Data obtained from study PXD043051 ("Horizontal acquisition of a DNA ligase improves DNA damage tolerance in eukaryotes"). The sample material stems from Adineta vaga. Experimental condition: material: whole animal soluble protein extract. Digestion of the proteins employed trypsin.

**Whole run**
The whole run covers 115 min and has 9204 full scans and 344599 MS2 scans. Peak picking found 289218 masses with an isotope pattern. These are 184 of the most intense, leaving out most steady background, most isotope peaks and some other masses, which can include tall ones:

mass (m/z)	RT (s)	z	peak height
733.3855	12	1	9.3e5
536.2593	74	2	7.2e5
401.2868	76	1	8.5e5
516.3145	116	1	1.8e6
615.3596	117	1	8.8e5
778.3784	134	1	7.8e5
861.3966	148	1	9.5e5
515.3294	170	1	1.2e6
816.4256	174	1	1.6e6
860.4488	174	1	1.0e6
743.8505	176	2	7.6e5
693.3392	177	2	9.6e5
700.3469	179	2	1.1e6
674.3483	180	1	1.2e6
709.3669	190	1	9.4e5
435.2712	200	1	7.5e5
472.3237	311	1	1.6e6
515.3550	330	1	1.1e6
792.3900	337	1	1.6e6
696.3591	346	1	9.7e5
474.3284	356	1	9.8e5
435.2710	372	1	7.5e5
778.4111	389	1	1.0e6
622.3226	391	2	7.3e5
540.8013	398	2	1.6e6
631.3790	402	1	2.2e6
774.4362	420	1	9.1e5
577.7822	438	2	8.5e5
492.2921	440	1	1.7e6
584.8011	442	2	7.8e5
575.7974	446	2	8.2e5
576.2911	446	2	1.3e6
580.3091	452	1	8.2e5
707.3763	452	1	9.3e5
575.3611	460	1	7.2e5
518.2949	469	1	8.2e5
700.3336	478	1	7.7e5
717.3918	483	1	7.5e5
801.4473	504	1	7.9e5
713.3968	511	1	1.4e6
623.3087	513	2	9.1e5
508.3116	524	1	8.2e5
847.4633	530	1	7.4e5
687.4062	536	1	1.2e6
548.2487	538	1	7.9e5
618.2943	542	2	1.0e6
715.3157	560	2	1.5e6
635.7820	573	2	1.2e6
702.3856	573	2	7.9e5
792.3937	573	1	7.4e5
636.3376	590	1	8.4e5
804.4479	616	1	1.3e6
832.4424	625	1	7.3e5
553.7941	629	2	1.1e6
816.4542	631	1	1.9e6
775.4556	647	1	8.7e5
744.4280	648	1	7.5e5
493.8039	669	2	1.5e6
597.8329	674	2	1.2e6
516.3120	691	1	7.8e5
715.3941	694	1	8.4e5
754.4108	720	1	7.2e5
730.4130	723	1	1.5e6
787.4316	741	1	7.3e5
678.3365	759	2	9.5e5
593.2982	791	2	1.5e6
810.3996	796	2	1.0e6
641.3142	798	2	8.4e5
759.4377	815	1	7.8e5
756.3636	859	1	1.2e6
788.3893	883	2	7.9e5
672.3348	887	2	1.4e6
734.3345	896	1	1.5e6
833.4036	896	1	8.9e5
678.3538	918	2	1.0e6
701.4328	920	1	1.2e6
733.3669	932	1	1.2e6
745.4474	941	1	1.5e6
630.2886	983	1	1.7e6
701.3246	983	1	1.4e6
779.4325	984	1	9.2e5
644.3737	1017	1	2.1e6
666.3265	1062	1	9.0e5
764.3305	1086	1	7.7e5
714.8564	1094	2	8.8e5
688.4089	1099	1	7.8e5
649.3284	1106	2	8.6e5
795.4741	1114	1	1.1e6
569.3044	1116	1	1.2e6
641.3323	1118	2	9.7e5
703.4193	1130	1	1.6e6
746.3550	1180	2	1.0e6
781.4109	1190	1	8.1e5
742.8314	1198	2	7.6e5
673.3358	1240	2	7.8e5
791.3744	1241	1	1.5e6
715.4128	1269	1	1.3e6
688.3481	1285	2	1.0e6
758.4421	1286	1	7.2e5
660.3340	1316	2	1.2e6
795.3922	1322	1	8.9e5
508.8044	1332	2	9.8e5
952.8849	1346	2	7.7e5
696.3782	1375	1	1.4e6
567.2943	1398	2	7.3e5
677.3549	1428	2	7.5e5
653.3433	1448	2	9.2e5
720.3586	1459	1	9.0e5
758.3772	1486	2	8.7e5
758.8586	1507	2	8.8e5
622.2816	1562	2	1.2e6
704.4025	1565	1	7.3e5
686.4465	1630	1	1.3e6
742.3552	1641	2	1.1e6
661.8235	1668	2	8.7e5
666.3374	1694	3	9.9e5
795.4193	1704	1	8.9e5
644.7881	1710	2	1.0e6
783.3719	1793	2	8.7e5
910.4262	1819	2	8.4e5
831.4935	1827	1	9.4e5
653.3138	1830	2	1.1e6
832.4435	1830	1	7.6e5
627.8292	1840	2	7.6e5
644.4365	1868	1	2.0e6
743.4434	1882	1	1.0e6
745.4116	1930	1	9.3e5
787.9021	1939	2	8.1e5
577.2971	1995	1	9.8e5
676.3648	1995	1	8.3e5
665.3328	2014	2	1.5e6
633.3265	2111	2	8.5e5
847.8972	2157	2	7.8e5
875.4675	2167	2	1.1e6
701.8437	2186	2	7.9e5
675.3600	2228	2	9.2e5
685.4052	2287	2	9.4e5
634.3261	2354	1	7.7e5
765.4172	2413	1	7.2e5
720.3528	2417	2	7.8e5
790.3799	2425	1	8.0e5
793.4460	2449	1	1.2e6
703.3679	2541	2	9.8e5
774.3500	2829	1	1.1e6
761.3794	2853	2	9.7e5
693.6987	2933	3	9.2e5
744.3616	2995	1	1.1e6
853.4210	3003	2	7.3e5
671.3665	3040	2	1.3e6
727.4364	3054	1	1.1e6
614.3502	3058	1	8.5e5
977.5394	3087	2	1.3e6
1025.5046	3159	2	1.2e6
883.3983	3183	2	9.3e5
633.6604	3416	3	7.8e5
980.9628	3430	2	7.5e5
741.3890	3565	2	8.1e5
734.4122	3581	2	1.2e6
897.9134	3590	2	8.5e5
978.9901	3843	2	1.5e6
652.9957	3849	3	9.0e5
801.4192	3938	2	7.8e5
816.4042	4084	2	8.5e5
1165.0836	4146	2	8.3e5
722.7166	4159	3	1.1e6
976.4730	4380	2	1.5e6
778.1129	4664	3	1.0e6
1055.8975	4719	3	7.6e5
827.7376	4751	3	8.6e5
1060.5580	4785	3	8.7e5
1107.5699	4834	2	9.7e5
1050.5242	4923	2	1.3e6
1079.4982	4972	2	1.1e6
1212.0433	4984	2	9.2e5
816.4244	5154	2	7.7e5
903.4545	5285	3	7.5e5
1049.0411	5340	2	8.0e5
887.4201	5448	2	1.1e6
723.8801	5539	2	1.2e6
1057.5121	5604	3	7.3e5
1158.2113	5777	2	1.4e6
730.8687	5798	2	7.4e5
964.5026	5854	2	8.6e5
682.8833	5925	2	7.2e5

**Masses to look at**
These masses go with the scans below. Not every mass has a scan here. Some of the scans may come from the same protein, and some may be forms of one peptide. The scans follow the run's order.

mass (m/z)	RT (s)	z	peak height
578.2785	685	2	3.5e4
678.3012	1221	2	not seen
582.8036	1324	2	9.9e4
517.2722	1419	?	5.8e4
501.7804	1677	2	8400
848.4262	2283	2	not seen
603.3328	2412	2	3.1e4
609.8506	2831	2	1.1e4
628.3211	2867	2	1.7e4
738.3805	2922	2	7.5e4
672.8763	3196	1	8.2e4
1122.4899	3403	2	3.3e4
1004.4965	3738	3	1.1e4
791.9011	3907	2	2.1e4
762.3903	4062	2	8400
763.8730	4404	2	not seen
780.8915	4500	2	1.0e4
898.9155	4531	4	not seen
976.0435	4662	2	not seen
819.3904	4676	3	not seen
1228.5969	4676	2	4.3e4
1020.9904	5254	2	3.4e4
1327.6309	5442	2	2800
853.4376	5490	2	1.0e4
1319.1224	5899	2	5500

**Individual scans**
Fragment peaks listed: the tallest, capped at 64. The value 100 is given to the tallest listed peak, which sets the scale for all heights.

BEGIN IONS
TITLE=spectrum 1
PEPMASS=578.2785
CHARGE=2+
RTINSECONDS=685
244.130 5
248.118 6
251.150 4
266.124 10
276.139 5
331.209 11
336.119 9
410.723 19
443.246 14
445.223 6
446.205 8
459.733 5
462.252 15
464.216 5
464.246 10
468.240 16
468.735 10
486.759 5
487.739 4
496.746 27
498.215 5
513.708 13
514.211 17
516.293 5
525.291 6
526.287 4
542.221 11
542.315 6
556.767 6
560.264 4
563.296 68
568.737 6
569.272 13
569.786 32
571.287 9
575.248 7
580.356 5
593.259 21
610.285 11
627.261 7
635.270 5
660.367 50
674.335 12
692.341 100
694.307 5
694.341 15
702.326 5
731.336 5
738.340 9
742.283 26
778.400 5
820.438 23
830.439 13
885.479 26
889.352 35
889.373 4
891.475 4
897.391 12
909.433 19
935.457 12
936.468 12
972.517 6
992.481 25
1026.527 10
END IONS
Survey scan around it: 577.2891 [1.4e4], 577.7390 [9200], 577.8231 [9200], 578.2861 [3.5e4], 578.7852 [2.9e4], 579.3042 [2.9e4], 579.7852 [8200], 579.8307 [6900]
Peak assignments: 331.209: y3 | 462.252: y4 | 563.296: y5 | 692.341: y6 | 820.438: y7 | 410.723: y7 2+ | 935.457: y8 | 468.240: y8 2+ | 992.481: y9 | 496.746: y9 2+ | 336.119: b3 | 464.216: b4 | 593.259: b5 | 694.307: b6 | 445.223: y4-NH3 | 674.335: y6-H2O | 487.739: y9-H2O 2+ | 446.205: b4-H2O | 575.248: b5-H2O | 569.272: precursor-H2O 2+ | 244.130: internal-DK | 936.468: y8 isotope
Rank 1: YGDKETMGVR
ID confidence: confident, 99%
From: long-chain-fatty-acid--CoA ligase (EDS130_LOCUS17563, A0A814KMY8, Adineta ricciae)

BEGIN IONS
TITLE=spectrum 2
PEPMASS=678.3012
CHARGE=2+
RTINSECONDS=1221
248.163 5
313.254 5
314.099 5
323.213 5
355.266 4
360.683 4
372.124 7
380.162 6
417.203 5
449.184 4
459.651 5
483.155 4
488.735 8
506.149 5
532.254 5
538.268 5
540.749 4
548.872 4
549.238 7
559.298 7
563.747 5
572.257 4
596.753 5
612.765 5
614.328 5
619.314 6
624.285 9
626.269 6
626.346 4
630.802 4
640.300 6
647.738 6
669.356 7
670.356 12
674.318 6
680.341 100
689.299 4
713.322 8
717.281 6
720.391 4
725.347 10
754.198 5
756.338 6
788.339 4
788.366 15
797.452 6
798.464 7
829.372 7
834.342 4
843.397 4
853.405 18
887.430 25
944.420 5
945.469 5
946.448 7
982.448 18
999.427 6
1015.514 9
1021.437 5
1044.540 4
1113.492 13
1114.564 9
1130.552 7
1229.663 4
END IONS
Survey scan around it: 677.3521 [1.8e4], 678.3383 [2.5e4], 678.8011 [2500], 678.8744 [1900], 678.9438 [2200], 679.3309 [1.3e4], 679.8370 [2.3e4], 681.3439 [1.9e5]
Peak assignments: none
Rank 1: no peptide assigned

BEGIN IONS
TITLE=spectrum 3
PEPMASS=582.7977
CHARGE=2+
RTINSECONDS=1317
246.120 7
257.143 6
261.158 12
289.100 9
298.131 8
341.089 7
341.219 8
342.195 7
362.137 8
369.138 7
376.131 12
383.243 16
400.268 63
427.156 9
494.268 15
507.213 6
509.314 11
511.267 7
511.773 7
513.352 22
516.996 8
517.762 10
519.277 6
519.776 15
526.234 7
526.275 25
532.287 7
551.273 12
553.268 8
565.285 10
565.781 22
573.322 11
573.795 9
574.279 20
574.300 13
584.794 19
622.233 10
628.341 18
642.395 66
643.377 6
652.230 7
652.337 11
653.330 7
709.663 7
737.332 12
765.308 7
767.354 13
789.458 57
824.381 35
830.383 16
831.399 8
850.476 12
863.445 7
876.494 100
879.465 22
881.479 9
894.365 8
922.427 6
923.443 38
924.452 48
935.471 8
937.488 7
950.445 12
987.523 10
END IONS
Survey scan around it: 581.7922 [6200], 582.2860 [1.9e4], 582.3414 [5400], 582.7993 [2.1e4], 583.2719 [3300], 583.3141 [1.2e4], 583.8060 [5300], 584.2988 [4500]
Peak assignments: 400.268: y3 | 513.352: y4 | 642.395: y5 | 789.458: y6 | 876.494: y7 | 289.100: b2 | 376.131: b3 | 652.230: b5 | 383.243: y3-NH3 | 987.523: y8-NH3 | 494.268: y8-NH3 2+ | 573.795: precursor-H2O 2+ | 574.279: precursor-NH3 2+
Rank 1: C[+57.0215]QSFEIPKR
ID confidence: confident, 99%
From: long-chain-fatty-acid--CoA ligase (EDS130_LOCUS17563, A0A814KMY8, Adineta ricciae)

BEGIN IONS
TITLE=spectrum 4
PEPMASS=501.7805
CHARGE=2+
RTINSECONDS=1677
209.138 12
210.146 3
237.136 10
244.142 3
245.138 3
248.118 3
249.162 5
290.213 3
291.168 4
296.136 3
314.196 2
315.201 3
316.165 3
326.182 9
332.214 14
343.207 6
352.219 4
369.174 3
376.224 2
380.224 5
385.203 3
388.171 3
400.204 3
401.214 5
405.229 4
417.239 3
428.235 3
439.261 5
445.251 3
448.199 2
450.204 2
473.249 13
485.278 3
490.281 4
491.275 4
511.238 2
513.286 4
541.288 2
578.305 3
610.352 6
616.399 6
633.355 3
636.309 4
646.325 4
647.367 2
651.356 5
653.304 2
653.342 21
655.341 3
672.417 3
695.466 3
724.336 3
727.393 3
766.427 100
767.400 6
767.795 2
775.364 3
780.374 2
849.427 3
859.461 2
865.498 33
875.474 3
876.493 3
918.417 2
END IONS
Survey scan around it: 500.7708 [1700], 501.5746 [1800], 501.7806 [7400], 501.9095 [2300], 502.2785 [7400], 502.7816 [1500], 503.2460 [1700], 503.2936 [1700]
Peak assignments: 343.207: y3 | 490.281: y4 | 653.342: y5 | 766.427: y6 | 865.498: y7 | 237.136: b2 | 513.286: b4 | 326.182: y3-NH3 | 473.249: y4-NH3 | 636.309: y5-NH3 | 332.214: b3-H2O | 209.138: a2 | 316.165: internal-FPA | 376.224: internal-VIY
Rank 1: HVIYFPAR
ID confidence: confident, 99%
From: long-chain-fatty-acid--CoA ligase (EDS130_LOCUS17563, A0A814KMY8, Adineta ricciae)

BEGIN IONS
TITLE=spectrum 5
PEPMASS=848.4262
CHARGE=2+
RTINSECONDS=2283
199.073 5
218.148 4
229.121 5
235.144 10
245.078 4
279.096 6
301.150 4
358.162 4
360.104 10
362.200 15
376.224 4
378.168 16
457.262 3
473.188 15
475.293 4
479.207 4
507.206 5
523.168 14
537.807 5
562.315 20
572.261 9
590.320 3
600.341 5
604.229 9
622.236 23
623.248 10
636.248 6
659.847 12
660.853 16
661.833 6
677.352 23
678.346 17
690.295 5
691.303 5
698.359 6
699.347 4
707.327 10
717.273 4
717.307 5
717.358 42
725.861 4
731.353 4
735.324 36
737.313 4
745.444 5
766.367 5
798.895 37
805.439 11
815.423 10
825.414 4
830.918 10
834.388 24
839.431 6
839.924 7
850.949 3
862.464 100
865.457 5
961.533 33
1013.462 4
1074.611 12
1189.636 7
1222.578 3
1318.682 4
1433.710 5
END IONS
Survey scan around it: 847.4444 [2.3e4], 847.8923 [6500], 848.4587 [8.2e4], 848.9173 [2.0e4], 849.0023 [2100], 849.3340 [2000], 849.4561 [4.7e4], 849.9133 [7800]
Peak assignments: 218.148: y2 | 362.200: y4 | 475.293: y5 | 562.315: y6 | 677.352: y7 | 805.439: y8 | 862.464: y9 | 961.533: y10 | 1074.611: y11 | 537.807: y11 2+ | 1189.636: y12 | 1318.682: y13 | 659.847: y13 2+ | 1433.710: y14 | 717.358: y14 2+ | 798.895: y15 2+ | 378.168: b3 | 507.206: b4 | 622.236: b5 | 735.324: b6 | 834.388: b7 | 604.229: b5-H2O | 717.307: b6-H2O | 731.353: b14-NH3 2+ | 766.367: b15-H2O 2+ | 235.144: a2 | 707.327: a6 | 839.431: precursor-H2O 2+ | 839.924: precursor-NH3 2+ | 245.078: internal-DE | 279.096: internal-YD | 301.150: internal-GKD | 358.162: internal-EDL | 360.104: internal-DED | 473.188: internal-DEDL | 523.168: internal-YDED
Rank 1: VYDEDLVGKDSIGSAK
ID confidence: confident, 99%
From: C2 domain-containing protein (XAT740_LOCUS40592, A0A815UBK9, Adineta ricciae)

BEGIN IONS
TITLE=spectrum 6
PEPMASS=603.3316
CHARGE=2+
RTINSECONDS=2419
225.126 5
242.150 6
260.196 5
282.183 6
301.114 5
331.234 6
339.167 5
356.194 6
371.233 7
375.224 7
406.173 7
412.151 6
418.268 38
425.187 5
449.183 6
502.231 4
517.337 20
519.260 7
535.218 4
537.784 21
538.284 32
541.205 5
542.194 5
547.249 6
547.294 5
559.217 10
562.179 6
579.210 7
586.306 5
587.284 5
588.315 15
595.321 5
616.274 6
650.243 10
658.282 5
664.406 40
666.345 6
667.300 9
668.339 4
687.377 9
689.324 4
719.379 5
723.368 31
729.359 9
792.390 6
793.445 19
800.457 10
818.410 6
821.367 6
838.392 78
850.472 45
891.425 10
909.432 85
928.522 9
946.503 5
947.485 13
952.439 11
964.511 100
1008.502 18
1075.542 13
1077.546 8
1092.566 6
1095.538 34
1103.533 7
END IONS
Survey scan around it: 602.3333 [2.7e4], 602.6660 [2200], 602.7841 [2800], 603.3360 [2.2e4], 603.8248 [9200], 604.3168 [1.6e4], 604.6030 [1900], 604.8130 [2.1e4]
Peak assignments: 331.234: y3 | 418.268: y4 | 517.337: y5 | 664.406: y6 | 793.445: y7 | 850.472: y8 | 964.511: y9 | 1092.566: y10 | 242.150: b2 | 356.194: b3 | 689.324: b6 | 946.503: y9-H2O | 947.485: y9-NH3 | 1075.542: y10-NH3 | 537.784: y10-H2O 2+ | 538.284: y10-NH3 2+ | 225.126: b2-NH3 | 339.167: b3-NH3 | 301.114: internal-NGE
Rank 1: LQNGEFVSLAK
ID confidence: confident, 99%
From: long-chain-fatty-acid--CoA ligase (EDS130_LOCUS17563, A0A814KMY8, Adineta ricciae)

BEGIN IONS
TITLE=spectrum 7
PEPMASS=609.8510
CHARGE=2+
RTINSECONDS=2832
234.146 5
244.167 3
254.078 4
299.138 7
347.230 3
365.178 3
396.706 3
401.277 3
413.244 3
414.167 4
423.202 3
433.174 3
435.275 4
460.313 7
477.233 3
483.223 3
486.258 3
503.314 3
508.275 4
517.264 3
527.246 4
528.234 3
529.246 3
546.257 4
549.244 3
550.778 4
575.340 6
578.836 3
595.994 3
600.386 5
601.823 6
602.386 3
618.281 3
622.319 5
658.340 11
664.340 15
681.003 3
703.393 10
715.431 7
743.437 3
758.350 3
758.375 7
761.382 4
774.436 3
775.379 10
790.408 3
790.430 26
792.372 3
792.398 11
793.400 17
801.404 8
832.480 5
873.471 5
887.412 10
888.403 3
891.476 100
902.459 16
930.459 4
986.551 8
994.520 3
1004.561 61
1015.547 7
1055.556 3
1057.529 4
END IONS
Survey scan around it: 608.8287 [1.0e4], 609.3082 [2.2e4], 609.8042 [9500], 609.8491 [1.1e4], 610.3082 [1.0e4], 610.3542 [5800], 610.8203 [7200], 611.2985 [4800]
Peak assignments: 234.146: y2 | 347.230: y3 | 460.313: y4 | 575.340: y5 | 703.393: y6 | 790.430: y7 | 891.476: y8 | 1004.561: y9 | 873.471: y8-H2O | 986.551: y9-H2O | 1055.556: b10-NH3
Rank 1: TIITSQDLLSK
ID confidence: confident, 99%
From: long-chain-fatty-acid--CoA ligase (EDS130_LOCUS17563, A0A814KMY8, Adineta ricciae)

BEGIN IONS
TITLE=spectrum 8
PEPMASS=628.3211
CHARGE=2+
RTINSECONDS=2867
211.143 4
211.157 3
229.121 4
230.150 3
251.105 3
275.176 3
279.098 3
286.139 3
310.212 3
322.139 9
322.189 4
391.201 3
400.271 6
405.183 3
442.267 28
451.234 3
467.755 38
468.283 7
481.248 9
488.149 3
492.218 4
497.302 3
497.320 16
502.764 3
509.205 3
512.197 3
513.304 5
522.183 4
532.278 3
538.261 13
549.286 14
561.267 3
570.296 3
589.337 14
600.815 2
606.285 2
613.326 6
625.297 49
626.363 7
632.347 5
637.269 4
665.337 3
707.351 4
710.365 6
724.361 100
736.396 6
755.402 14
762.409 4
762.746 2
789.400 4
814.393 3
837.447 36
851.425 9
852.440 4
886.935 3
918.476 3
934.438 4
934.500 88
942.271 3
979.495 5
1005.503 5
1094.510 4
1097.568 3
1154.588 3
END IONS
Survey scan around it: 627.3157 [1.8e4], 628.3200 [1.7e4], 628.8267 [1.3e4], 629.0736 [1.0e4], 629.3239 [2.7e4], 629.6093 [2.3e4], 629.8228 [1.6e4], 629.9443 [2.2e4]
Peak assignments: 322.189: y2 | 451.234: y3 | 538.261: y4 | 625.297: y5 | 724.361: y6 | 837.447: y7 | 934.500: y8 | 467.755: y8 2+ | 1097.568: y9 | 549.286: y9 2+ | 1154.588: y10 | 322.139: b3 | 532.278: b5 | 934.438: b9 | 613.326: b6-H2O | 211.143: internal-PI | 310.212: internal-PIV
Rank 1: TGYPIVSSEFR
ID confidence: confident, 99%
From: long-chain-fatty-acid--CoA ligase (EDS130_LOCUS17563, A0A814KMY8, Adineta ricciae)
Probably co-isolated: DLGVDIKPHQEYLSYEEPPKR (4+), giving 229.121: b2 | 286.139: b3 | 497.320: y4 | 626.363: y5 | 755.402: y6 | 918.476: y7 | 1005.503: y8

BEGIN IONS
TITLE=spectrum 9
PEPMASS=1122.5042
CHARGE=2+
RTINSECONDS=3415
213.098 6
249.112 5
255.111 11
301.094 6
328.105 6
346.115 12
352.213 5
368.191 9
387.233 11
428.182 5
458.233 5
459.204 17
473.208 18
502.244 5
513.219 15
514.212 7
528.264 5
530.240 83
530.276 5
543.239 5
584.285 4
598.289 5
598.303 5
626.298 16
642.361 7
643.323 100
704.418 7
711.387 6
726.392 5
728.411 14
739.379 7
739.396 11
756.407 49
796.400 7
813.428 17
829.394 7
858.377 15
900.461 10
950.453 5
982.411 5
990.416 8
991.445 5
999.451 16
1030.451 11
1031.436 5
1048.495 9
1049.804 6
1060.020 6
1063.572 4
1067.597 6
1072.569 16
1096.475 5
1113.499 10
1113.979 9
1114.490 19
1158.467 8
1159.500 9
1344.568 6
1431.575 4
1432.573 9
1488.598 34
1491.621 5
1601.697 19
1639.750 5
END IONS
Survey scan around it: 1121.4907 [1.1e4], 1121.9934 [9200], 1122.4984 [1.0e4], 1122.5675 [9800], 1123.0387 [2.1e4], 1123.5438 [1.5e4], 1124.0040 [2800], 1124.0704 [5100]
Peak assignments: 473.208: y4 | 858.377: y7 | 1158.467: y10 | 1344.568: y12 | 1431.575: y13 | 1488.598: y14 | 1601.697: y15 | 346.115: b3 | 459.204: b4 | 530.240: b5 | 643.323: b6 | 756.407: b7 | 813.428: b8 | 900.461: b9 | 999.451: b19 2+ | 328.105: b3-H2O | 513.219: b5-NH3 | 626.298: b6-NH3 | 739.379: b7-NH3 | 796.400: b8-NH3 | 1639.750: b16-NH3 | 502.244: a5 | 728.411: a7 | 1113.499: precursor-H2O 2+ | 1113.979: precursor-NH3 2+ | 1114.490: precursor-NH3 2+ isotope
Rank 1: NAC[+57.0215]LAIIGSGEEGNRNDPEPM
ID confidence: confident, 99%
From: Thioredoxin-like fold domain-containing protein (EDS130_LOCUS2007, A0A813P0R5, Adineta ricciae)

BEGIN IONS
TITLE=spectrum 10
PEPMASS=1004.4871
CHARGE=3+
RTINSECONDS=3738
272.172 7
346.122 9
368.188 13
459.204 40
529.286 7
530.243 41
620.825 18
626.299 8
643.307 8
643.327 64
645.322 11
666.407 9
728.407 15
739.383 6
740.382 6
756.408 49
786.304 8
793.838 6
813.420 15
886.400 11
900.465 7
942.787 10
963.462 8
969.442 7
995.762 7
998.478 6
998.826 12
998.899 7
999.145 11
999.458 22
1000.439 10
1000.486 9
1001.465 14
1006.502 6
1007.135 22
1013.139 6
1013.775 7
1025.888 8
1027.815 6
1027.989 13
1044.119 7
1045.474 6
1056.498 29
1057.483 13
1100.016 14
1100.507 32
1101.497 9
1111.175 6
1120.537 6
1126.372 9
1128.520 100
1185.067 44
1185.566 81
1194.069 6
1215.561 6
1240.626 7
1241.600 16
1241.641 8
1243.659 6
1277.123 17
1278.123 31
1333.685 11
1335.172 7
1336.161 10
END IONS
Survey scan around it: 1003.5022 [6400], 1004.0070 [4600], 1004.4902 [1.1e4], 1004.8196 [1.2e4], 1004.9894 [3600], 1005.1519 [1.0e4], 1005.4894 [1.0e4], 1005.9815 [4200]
Compared with scan 9, the neutral mass is about 767.45 Da heavier. Recurring here: that scan's b3, b4, b5, b6, b7, b8, b9 and b19 2+. Shifted by that mass: scan 9's y4 to 1240.626 (y12 here).
Peak assignments: 272.172: y2 | 1240.626: y12 | 620.825: y12 2+ | 963.462: y18 2+ | 1027.989: y19 2+ | 1056.498: y20 2+ | 1100.016: y21 2+ | 1128.520: y22 2+ | 1185.067: y23 2+ | 1241.600: y24 2+ | 1277.123: y25 2+ | 1333.685: y26 2+ | 942.787: y27 3+ | 346.122: b3 | 459.204: b4 | 530.243: b5 | 643.327: b6 | 756.408: b7 | 813.420: b8 | 900.465: b9 | 1215.561: b12 | 886.400: b17 2+ | 999.458: b19 2+ | 626.299: b6-NH3 | 739.383: b7-NH3 | 998.478: precursor-H2O 3+ | 998.826: precursor-NH3 3+ | 1185.566: y23 2+ isotope
Rank 1: NAC[+57.0215]LAIIGSGEEGNRNDPEPMSATLAAPR
ID confidence: fairly confident, 90%
From: Thioredoxin-like fold domain-containing protein (EDS130_LOCUS2007, A0A813P0R5, Adineta ricciae)

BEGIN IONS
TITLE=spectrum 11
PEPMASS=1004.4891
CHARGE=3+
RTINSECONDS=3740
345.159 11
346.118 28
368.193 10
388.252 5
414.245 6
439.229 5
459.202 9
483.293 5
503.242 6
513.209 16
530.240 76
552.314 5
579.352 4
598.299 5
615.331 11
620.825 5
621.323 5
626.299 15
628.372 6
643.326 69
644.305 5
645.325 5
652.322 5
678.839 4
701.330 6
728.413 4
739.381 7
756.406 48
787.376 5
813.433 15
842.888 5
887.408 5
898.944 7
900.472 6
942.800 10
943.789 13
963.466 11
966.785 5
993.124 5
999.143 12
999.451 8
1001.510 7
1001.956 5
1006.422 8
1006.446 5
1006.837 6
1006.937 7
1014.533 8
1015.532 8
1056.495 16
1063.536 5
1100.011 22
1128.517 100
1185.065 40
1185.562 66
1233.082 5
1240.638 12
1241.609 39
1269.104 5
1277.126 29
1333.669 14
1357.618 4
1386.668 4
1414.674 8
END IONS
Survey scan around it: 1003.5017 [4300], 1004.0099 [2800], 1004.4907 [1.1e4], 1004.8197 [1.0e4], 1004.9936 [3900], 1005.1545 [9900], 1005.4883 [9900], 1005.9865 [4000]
The same precursor as scan 10 and at about the same time. The peaks in common include that scan's y18 2+, y20 2+, y21 2+, y22 2+, y23 2+, y24 2+, y25 2+ and y26 2+.
Peak assignments: 414.245: y4 | 628.372: y6 | 1014.533: y10 | 1240.638: y12 | 620.825: y12 2+ | 898.944: y17 2+ | 963.466: y18 2+ | 1056.495: y20 2+ | 1100.011: y21 2+ | 1128.517: y22 2+ | 1185.065: y23 2+ | 1241.609: y24 2+ | 1277.126: y25 2+ | 1333.669: y26 2+ | 346.118: b3 | 459.202: b4 | 530.240: b5 | 643.326: b6 | 756.406: b7 | 813.433: b8 | 900.472: b9 | 999.451: b19 2+ | 1233.082: y24-NH3 2+ | 513.209: b5-NH3 | 626.299: b6-NH3 | 739.381: b7-NH3 | 615.331: a6 | 728.413: a7 | 345.159: internal-AC[+57.0215]L | 621.323: y12 2+ isotope | 1015.532: y10 isotope | 1185.562: y23 2+ isotope
Rank 1: NAC[+57.0215]LAIIGSGEEGNRNDPEPMSATLAAPR
ID confidence: fairly confident, 90%
From: Thioredoxin-like fold domain-containing protein (EDS130_LOCUS2007, A0A813P0R5, Adineta ricciae)

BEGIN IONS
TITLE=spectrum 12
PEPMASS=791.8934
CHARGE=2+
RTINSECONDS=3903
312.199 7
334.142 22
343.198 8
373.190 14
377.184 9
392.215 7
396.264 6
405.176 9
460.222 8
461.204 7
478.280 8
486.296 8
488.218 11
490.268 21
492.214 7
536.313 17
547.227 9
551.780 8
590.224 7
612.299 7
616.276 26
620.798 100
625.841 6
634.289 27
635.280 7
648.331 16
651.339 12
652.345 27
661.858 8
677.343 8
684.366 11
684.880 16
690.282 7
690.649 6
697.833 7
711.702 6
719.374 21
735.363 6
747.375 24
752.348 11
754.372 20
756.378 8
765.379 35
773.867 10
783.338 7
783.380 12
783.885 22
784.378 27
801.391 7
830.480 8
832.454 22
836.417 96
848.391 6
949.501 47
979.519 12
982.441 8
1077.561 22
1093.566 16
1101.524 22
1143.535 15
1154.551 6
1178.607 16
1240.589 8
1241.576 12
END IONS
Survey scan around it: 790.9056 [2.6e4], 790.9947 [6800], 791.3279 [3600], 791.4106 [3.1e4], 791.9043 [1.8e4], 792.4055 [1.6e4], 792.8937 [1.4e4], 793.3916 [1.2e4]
Peak assignments: 536.313: y4 | 651.339: y5 | 765.379: y6 | 836.417: y7 | 949.501: y8 | 1077.561: y9 | 1178.607: y10 | 334.142: b3 | 405.176: b4 | 634.289: b6 | 747.375: b7 | 488.218: b5-H2O | 616.276: b6-H2O | 801.391: b8-NH3 | 377.184: a4 | 719.374: a7 | 783.380: precursor-NH3 2+ | 343.198: internal-TQI | 783.885: precursor-NH3 2+ isotope
Rank 1: FDAATQIANDEFLK
ID confidence: confident, 99%
From: Glycosyl hydrolase family 13 catalytic domain-containing protein (EDS130_LOCUS10864, A0A814B4Z1, Adineta ricciae)

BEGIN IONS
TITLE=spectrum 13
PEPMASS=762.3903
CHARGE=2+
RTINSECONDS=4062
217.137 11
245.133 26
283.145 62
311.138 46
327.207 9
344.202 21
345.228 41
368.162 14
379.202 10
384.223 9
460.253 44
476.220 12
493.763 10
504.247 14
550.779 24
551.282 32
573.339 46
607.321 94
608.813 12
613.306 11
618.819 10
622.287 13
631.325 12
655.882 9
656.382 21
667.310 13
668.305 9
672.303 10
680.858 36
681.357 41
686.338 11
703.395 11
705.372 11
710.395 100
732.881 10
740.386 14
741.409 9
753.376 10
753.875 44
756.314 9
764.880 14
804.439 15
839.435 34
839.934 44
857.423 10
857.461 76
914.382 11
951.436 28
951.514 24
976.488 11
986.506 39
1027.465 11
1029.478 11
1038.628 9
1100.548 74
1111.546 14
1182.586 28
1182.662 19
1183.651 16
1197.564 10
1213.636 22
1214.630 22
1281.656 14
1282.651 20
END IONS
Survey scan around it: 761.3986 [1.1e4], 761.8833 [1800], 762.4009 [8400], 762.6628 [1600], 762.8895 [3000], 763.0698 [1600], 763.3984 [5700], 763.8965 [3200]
Peak assignments: 345.228: y3 | 460.253: y4 | 573.339: y5 | 710.395: y6 | 857.461: y7 | 986.506: y8 | 493.763: y8 2+ | 1100.548: y9 | 550.779: y9 2+ | 1213.636: y10 | 607.321: y10 2+ | 680.858: y11 2+ | 311.138: b2 | 667.310: b5 | 951.436: b7 | 476.220: b7 2+ | 283.145: a2 | 753.376: precursor-H2O 2+ | 753.875: precursor-NH3 2+ | 504.247: internal-FINE | 551.282: y9 2+ isotope | 681.357: y11 2+ isotope | 1214.630: y10 isotope
Rank 1: YFINEFHIDGIR
ID confidence: confident, 99%
From: Glycosyl hydrolase family 13 catalytic domain-containing protein (EDS130_LOCUS10864, A0A814B4Z1, Adineta ricciae)

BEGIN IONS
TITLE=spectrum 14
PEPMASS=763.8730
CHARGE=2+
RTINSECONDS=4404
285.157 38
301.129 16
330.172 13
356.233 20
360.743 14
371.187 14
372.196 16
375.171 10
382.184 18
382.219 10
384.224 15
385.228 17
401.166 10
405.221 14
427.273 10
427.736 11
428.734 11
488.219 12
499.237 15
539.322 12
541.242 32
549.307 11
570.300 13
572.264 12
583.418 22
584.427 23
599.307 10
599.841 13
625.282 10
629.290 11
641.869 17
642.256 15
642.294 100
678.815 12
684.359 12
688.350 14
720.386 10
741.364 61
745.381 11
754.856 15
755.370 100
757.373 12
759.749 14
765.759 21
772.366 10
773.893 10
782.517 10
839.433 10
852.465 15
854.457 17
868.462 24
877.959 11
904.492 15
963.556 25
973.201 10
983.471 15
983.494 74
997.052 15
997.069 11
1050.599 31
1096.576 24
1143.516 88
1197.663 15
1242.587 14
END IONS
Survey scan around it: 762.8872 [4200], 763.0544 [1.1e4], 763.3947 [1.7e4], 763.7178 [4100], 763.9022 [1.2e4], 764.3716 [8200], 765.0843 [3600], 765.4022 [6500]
Peak assignments: 541.242: y4 | 642.294: y5 | 755.370: y6 | 868.462: y7 | 983.494: y8 | 1143.516: y9 | 572.264: y9 2+ | 1242.587: y10 | 678.815: y11 2+ | 285.157: b3 | 384.224: b4 | 772.366: b7 | 642.256: b6-NH3 | 356.233: a4 | 754.856: precursor-H2O 2+ | 375.171: internal-ITC[+57.0215] | 488.219: internal-VC[+57.0215]DI
Rank 1: GLNVC[+57.0215]DIITC[+57.0215]YAK
ID confidence: confident, 99%
From: Uncharacterized protein (BJG266_LOCUS32328, A0A815DTI2, Adineta steineri)

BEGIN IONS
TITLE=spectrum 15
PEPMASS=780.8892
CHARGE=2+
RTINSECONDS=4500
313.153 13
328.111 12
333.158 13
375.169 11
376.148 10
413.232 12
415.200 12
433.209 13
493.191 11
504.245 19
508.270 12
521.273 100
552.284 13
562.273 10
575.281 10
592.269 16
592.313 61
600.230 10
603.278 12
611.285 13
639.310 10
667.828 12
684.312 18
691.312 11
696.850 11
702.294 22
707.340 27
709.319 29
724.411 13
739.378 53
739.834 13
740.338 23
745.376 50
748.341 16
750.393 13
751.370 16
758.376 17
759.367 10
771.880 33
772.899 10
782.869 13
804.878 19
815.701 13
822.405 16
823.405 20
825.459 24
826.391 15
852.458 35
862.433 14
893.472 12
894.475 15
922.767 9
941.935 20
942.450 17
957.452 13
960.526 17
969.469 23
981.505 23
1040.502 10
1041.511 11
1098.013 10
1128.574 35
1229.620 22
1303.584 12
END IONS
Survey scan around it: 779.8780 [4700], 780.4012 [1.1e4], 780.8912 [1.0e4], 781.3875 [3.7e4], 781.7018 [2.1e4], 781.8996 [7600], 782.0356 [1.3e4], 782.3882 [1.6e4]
Peak assignments: 521.273: y4 | 592.313: y5 | 739.378: y6 | 852.458: y7 | 981.505: y8 | 1128.574: y9 | 1229.620: y10 | 696.850: y11 2+ | 745.376: y12 2+ | 433.209: b4 | 709.319: b6 | 822.405: b7 | 969.469: b8 | 1040.502: b9 | 504.245: y4-NH3 | 575.281: y5-NH3 | 415.200: b4-H2O | 562.273: b5-H2O | 691.312: b6-H2O | 771.880: precursor-H2O 2+ | 375.169: internal-PYN | 751.370: internal-PYTFEL | 1041.511: b9 isotope
Rank 1: APYTFELFAPYNK
ID confidence: confident, 99%
From: Glycosyl hydrolase family 13 catalytic domain-containing protein (EDS130_LOCUS10864, A0A814B4Z1, Adineta ricciae)

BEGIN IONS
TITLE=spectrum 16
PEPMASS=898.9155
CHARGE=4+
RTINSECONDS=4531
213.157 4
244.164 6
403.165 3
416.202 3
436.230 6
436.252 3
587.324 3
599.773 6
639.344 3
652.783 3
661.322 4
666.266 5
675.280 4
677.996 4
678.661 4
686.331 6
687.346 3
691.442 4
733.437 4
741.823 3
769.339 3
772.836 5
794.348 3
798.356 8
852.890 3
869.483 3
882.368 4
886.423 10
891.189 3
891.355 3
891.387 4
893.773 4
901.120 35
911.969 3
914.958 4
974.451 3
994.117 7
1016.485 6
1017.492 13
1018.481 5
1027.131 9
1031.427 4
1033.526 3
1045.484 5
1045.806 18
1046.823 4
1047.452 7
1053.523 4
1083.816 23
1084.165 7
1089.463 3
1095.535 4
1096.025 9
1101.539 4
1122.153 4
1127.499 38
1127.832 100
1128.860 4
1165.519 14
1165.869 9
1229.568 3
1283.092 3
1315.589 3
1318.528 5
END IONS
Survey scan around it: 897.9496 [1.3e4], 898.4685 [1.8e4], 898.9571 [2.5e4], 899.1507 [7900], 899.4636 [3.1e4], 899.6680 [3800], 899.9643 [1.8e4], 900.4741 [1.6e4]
Peak assignments: 244.164: y2 | 686.331: y10 2+ | 886.423: y14 2+ | 1016.485: y16 2+ | 677.996: y16 3+ | 1095.535: y18 2+ | 1045.484: y26 3+ | 1083.816: y27 3+ | 1127.499: y28 3+ | 213.157: b2 | 652.783: b11 2+ | 1101.539: y8-H2O | 772.836: b14-NH3 2+ | 403.165: internal-MDGV | 661.322: internal-PYTAID | 1127.832: y28 3+ isotope
Rank 1: VIMDGVYNHC[+57.0215]DVSAPYTAIDHDYWFLHEPK
ID confidence: fairly confident, 90%
From: Glycosyl hydrolase family 13 catalytic domain-containing protein (EDS130_LOCUS10864, A0A814B4Z1, Adineta ricciae)

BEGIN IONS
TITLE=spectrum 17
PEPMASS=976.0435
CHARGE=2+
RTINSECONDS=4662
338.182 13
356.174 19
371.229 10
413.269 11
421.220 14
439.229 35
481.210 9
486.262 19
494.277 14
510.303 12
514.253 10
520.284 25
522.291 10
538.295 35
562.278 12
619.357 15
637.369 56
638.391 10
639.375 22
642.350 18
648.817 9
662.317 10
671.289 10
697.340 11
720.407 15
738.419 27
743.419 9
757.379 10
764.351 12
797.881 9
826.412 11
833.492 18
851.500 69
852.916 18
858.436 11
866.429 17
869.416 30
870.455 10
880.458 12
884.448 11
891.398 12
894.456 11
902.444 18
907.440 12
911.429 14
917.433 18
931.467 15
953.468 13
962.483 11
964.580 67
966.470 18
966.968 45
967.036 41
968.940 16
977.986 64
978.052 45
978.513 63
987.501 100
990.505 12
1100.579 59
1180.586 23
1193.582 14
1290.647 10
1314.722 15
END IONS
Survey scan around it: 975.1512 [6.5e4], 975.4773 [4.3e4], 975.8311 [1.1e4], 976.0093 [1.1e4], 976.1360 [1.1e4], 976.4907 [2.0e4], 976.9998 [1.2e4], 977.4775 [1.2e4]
Peak assignments: 987.501: y9 | 1100.579: y10 | 1314.722: y12 | 338.182: b3 | 439.229: b4 | 538.295: b5 | 637.369: b6 | 738.419: b7 | 851.500: b8 | 964.580: b9 | 638.391: b12 2+ | 421.220: b4-H2O | 520.284: b5-H2O | 619.357: b6-H2O | 720.407: b7-H2O | 833.492: b8-H2O | 510.303: a5 | 967.036: precursor-H2O 2+
Rank 1: HSLTVVTLLPTLD[+14.0157]DEGVK
ID confidence: doubtful, 15%
Also possible: HSLTVVTLLPTLDD[+14.0157]EGVK (doubtful, 15%); HSLTVVTLLPTLDDE[+14.0157]GVK (doubtful, 10%); something unlisted (tentative, 60%)
From: long-chain-fatty-acid--CoA ligase (EDS130_LOCUS17563, A0A814KMY8, Adineta ricciae), if the peptide is right

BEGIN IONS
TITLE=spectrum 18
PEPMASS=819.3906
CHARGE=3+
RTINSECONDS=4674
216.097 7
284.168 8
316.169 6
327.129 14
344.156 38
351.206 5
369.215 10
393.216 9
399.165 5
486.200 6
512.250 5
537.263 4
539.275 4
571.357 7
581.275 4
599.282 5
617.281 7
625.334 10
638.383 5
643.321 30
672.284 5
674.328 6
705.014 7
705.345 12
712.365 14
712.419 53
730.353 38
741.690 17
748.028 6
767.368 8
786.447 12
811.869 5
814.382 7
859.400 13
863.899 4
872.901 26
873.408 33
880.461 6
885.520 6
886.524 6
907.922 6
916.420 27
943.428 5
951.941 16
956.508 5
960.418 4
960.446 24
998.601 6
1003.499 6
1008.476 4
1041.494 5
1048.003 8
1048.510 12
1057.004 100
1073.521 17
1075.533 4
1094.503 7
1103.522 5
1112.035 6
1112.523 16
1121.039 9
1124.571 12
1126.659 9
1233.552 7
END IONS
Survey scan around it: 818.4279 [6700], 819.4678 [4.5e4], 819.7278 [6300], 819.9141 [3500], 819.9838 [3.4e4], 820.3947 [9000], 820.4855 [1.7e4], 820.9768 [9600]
Peak assignments: 284.168: y2 | 643.321: y5 | 730.353: y6 | 859.400: y7 | 960.446: y8 | 1073.521: y9 | 537.263: y9 2+ | 1233.552: y10 | 617.281: y10 2+ | 872.901: y14 2+ | 916.420: y15 2+ | 951.941: y16 2+ | 1008.476: y17 2+ | 1057.004: y18 2+ | 1121.039: y19 2+ | 216.097: b2 | 344.156: b3 | 625.334: b6 | 712.365: b7 | 943.428: y8-NH3 | 863.899: y14-H2O 2+ | 907.922: y15-NH3 2+ | 1048.003: y18-H2O 2+ | 1048.510: y18-NH3 2+ | 1112.035: y19-H2O 2+ | 1112.523: y19-NH3 2+ | 327.129: b3-NH3 | 369.215: internal-PIAS | 399.165: internal-PWD | 486.200: internal-SPWD | 512.250: internal-PWDL | 672.284: internal-PWDLC[+57.0215] | 873.408: y14 2+ isotope
Rank 1: SQQPIASPWDLC[+57.0215]ITESPFDHK
ID confidence: confident, 99%
From: Thioredoxin-like fold domain-containing protein (EDS130_LOCUS2007, A0A813P0R5, Adineta ricciae)

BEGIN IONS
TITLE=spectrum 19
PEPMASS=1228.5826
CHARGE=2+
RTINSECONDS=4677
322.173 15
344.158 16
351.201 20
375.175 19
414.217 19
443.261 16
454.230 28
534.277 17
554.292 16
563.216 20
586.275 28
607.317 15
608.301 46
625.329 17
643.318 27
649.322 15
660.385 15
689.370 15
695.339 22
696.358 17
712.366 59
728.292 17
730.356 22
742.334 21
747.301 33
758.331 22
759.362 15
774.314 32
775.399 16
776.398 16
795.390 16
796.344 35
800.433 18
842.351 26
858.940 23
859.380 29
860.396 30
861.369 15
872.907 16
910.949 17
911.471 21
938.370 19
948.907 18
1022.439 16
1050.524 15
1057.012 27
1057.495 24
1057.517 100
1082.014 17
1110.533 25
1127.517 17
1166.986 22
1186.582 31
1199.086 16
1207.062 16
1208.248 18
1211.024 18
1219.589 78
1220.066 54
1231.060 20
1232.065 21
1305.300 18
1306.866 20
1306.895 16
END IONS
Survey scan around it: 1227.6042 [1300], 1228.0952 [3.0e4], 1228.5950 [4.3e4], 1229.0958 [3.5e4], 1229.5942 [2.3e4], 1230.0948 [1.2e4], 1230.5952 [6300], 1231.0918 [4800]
Same neutral mass as scan 18, in a different charge state and at about the same time. Recurring here: scan 18's b3, b6, b7, y5, y6, y14 2+ and y18 2+.
Peak assignments: 643.318: y5 | 730.356: y6 | 859.380: y7 | 872.907: y14 2+ | 1057.012: y18 2+ | 344.158: b3 | 554.292: b5 | 625.329: b6 | 712.366: b7 | 1110.533: b10 | 607.317: b6-H2O | 608.301: b6-NH3 | 695.339: b7-NH3 | 1219.589: precursor-H2O 2+ | 1220.066: precursor-NH3 2+
Rank 1: SQQPIASPWDLC[+57.0215]ITESPFDHK
ID confidence: fairly confident, 90%
From: Thioredoxin-like fold domain-containing protein (EDS130_LOCUS2007, A0A813P0R5, Adineta ricciae)

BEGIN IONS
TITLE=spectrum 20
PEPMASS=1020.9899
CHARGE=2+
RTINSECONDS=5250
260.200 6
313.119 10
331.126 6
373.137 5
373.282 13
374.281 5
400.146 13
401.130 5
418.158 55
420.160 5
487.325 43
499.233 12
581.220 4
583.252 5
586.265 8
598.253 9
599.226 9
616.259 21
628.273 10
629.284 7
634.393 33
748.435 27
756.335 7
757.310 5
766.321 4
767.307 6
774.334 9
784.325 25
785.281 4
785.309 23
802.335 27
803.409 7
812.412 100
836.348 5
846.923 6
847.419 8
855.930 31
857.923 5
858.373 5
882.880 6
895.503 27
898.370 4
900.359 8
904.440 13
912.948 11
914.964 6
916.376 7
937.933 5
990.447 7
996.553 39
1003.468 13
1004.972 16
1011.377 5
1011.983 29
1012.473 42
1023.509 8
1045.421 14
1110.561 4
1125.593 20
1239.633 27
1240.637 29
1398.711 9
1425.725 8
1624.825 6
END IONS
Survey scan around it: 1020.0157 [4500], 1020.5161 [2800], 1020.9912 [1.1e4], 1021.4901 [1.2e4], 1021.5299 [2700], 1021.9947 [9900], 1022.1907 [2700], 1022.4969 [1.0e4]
Peak assignments: 260.200: y2 | 373.282: y3 | 487.325: y4 | 634.393: y5 | 748.435: y6 | 895.503: y7 | 996.553: y8 | 1125.593: y9 | 1239.633: y10 | 1425.725: y11 | 812.412: y13 2+ | 855.930: y14 2+ | 912.948: y15 2+ | 331.126: b3 | 418.158: b4 | 616.259: b6 | 802.335: b7 | 916.376: b8 | 1045.421: b9 | 803.409: y13-H2O 2+ | 846.923: y14-H2O 2+ | 847.419: y14-NH3 2+ | 904.440: y15-NH3 2+ | 313.119: b3-H2O | 400.146: b4-H2O | 401.130: b4-NH3 | 598.253: b6-H2O | 599.226: b6-NH3 | 784.325: b7-H2O | 785.309: b7-NH3 | 898.370: b8-H2O | 1011.983: precursor-H2O 2+ | 1012.473: precursor-NH3 2+ | 499.233: internal-PTWN | 628.273: internal-PTWNE | 1240.637: y10 isotope
Rank 1: DTNSPTWNETFNFNLLK
ID confidence: confident, 99%
From: C2 domain-containing protein (XAT740_LOCUS40592, A0A815UBK9, Adineta ricciae)

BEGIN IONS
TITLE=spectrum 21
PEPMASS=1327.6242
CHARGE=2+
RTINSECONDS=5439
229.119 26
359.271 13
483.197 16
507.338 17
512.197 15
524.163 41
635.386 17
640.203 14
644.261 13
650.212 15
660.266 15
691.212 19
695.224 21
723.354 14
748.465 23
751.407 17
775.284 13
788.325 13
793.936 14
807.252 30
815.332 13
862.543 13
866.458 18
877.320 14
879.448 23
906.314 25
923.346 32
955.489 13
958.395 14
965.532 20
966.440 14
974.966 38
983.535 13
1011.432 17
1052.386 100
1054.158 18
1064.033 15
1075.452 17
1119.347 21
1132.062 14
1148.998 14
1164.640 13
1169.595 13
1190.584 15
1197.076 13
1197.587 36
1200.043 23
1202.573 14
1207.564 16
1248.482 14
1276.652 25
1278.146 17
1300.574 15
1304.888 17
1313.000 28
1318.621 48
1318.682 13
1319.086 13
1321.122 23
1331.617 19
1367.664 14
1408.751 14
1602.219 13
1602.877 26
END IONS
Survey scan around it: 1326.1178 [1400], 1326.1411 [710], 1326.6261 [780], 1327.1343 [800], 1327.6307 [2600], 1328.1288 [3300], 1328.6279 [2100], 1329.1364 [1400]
Peak assignments: 359.271: y3 | 635.386: y5 | 748.465: y6 | 1164.640: y10 | 866.458: y15 2+ | 1197.076: y21 2+ | 524.163: b4 | 695.224: b6 | 923.346: b8 | 1276.652: y11-NH3 | 807.252: b7-NH3 | 906.314: b8-NH3 | 1318.621: precursor-H2O 2+ | 1197.587: y21 2+ isotope
Rank 1: C[+57.0215]TMMNGEVQPVNETDSIIEFVIK
ID confidence: tentative, 50%
Also possible: something unlisted (tentative, 50%)
From: a variant or close relative of Thioredoxin-like fold domain-containing protein (EDS130_LOCUS2007, A0A813P0R5, Adineta ricciae), if the peptide is right

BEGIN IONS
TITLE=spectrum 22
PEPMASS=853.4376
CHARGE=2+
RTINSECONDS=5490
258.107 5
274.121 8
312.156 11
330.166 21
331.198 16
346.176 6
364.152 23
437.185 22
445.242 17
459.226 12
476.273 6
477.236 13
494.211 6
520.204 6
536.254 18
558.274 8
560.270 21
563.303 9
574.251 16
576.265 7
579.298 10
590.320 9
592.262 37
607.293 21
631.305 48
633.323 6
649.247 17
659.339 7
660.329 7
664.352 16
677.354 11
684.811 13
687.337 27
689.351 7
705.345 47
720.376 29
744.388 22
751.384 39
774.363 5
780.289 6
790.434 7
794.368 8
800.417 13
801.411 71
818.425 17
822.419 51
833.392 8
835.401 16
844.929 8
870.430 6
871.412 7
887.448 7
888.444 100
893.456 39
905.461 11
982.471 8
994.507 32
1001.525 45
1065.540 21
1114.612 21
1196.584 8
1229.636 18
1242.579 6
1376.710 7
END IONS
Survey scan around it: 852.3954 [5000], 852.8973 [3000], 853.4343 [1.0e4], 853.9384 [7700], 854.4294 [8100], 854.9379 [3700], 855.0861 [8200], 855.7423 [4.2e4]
Peak assignments: 331.198: y3 | 560.270: y5 | 631.305: y6 | 744.388: y7 | 801.411: y8 | 888.444: y9 | 1001.525: y10 | 1114.612: y11 | 1229.636: y12 | 1376.710: y13 | 330.166: b3 | 477.236: b4 | 592.262: b5 | 705.345: b6 | 818.425: b7 | 905.461: b8 | 870.430: y9-H2O | 871.412: y9-NH3 | 312.156: b3-H2O | 459.226: b4-H2O | 574.251: b5-H2O | 687.337: b6-H2O | 800.417: b7-H2O | 887.448: b8-H2O | 677.354: a6 | 790.434: a7 | 844.929: precursor-NH3 2+ | 364.152: internal-TFD
Rank 1: DITFDLLSGIANDPSK
ID confidence: confident, 99%
From: Thioredoxin-like fold domain-containing protein (EDS130_LOCUS2007, A0A813P0R5, Adineta ricciae)

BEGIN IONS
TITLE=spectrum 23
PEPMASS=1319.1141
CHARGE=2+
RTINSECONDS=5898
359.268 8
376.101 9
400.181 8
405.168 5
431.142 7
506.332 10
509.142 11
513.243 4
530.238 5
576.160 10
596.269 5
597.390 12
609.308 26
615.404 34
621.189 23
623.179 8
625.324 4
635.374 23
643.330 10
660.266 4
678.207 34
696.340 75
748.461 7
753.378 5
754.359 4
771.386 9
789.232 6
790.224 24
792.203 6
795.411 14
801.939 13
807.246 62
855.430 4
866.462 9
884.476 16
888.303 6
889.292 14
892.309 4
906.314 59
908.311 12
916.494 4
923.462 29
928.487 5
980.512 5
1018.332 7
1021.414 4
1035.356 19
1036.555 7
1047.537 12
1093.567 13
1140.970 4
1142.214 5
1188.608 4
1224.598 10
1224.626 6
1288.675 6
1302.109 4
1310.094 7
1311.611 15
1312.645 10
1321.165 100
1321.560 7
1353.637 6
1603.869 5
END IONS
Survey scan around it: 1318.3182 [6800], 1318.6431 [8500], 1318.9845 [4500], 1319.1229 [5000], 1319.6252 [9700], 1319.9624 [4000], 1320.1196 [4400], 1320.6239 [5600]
Peak assignments: 359.268: y3 | 506.332: y4 | 635.374: y5 | 748.461: y6 | 1603.869: y14 | 866.462: y15 2+ | 980.512: y17 2+ | 376.101: b3 | 621.189: b5 | 678.207: b6 | 807.246: b7 | 906.314: b8 | 789.232: b7-H2O | 790.224: b7-NH3 | 888.303: b8-H2O | 889.292: b8-NH3 | 1310.094: precursor-H2O 2+ | 400.181: internal-NGEV
Rank 1: C[+39.9949]TMMNGEVQPVNETDSIIEFVIK
ID confidence: doubtful, 35%
Also possible: something unlisted (leaning, 65%)
From: a variant or close relative of Thioredoxin-like fold domain-containing protein (EDS130_LOCUS2007, A0A813P0R5, Adineta ricciae), if the peptide is right

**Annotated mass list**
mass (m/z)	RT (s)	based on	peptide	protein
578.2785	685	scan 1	YGDKETMGVR	long-chain-fatty-acid--CoA ligase (A0A814KMY8)
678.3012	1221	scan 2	not assigned	-
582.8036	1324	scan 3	C[+57.0215]QSFEIPKR	long-chain-fatty-acid--CoA ligase (A0A814KMY8)
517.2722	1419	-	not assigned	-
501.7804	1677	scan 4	HVIYFPAR	long-chain-fatty-acid--CoA ligase (A0A814KMY8)
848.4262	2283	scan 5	VYDEDLVGKDSIGSAK	C2 domain-containing protein (A0A815UBK9)
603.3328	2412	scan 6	LQNGEFVSLAK	long-chain-fatty-acid--CoA ligase (A0A814KMY8)
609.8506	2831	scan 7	TIITSQDLLSK	long-chain-fatty-acid--CoA ligase (A0A814KMY8)
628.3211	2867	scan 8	TGYPIVSSEFR	long-chain-fatty-acid--CoA ligase (A0A814KMY8)
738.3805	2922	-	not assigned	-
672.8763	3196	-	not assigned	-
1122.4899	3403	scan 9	NAC[+57.0215]LAIIGSGEEGNRNDPEPM	Thioredoxin-like fold domain-containing protein (A0A813P0R5)
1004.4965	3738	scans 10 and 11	NAC[+57.0215]LAIIGSGEEGNRNDPEPMSATLAAPR	Thioredoxin-like fold domain-containing protein (A0A813P0R5)
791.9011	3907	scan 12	FDAATQIANDEFLK	Glycosyl hydrolase family 13 catalytic domain-containing protein (A0A814B4Z1)
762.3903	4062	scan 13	YFINEFHIDGIR	Glycosyl hydrolase family 13 catalytic domain-containing protein (A0A814B4Z1)
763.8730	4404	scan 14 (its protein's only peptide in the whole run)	GLNVC[+57.0215]DIITC[+57.0215]YAK	Uncharacterized protein (A0A815DTI2) (rests on one peptide)
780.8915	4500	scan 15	APYTFELFAPYNK	Glycosyl hydrolase family 13 catalytic domain-containing protein (A0A814B4Z1)
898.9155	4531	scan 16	VIMDGVYNHC[+57.0215]DVSAPYTAIDHDYWFLHEPK	Glycosyl hydrolase family 13 catalytic domain-containing protein (A0A814B4Z1)
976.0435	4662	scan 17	HSLTVVTLLPTLD[+14.0157]DEGVK (only a guess)	long-chain-fatty-acid--CoA ligase (A0A814KMY8), if the peptide is right
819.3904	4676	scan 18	SQQPIASPWDLC[+57.0215]ITESPFDHK	Thioredoxin-like fold domain-containing protein (A0A813P0R5)
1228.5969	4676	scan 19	SQQPIASPWDLC[+57.0215]ITESPFDHK	Thioredoxin-like fold domain-containing protein (A0A813P0R5)
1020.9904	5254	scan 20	DTNSPTWNETFNFNLLK	C2 domain-containing protein (A0A815UBK9)
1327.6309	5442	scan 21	C[+57.0215]TMMNGEVQPVNETDSIIEFVIK (uncertain)	a variant or close relative of Thioredoxin-like fold domain-containing protein (A0A813P0R5), if the peptide is right
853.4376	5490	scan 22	DITFDLLSGIANDPSK	Thioredoxin-like fold domain-containing protein (A0A813P0R5)
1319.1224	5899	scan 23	C[+39.9949]TMMNGEVQPVNETDSIIEFVIK (only a guess)	a variant or close relative of Thioredoxin-like fold domain-containing protein (A0A813P0R5), if the peptide is right

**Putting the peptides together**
- Scans 1, 3, 4, 6, 7 and 8: 6 peptides of long-chain-fatty-acid--CoA ligase (EDS130_LOCUS17563, A0A814KMY8, Adineta ricciae). These scans cover residues 109-118, 219-229, 242-249, 514-524, 602-612 and 687-695 of its 752 residues. Scan 17 may belong here too.
- Scans 5 and 20: 2 peptides of C2 domain-containing protein (XAT740_LOCUS40592, A0A815UBK9, Adineta ricciae). These scans cover residues 46-62 and 71-86 of its 124 residues.
- Scans 9, 10, 11, 18, 19 and 22: 4 peptides of Thioredoxin-like fold domain-containing protein (EDS130_LOCUS2007, A0A813P0R5, Adineta ricciae). These scans cover residues 13-28, 339-359 and 391-419 of its 692 residues. Scans 21 and 23 may belong here too.
- Scans 12, 13, 15 and 16: 4 peptides of Glycosyl hydrolase family 13 catalytic domain-containing protein (EDS130_LOCUS10864, A0A814B4Z1, Adineta ricciae). These scans cover residues 2-14, 907-936 and 970-995 of its 1286 residues.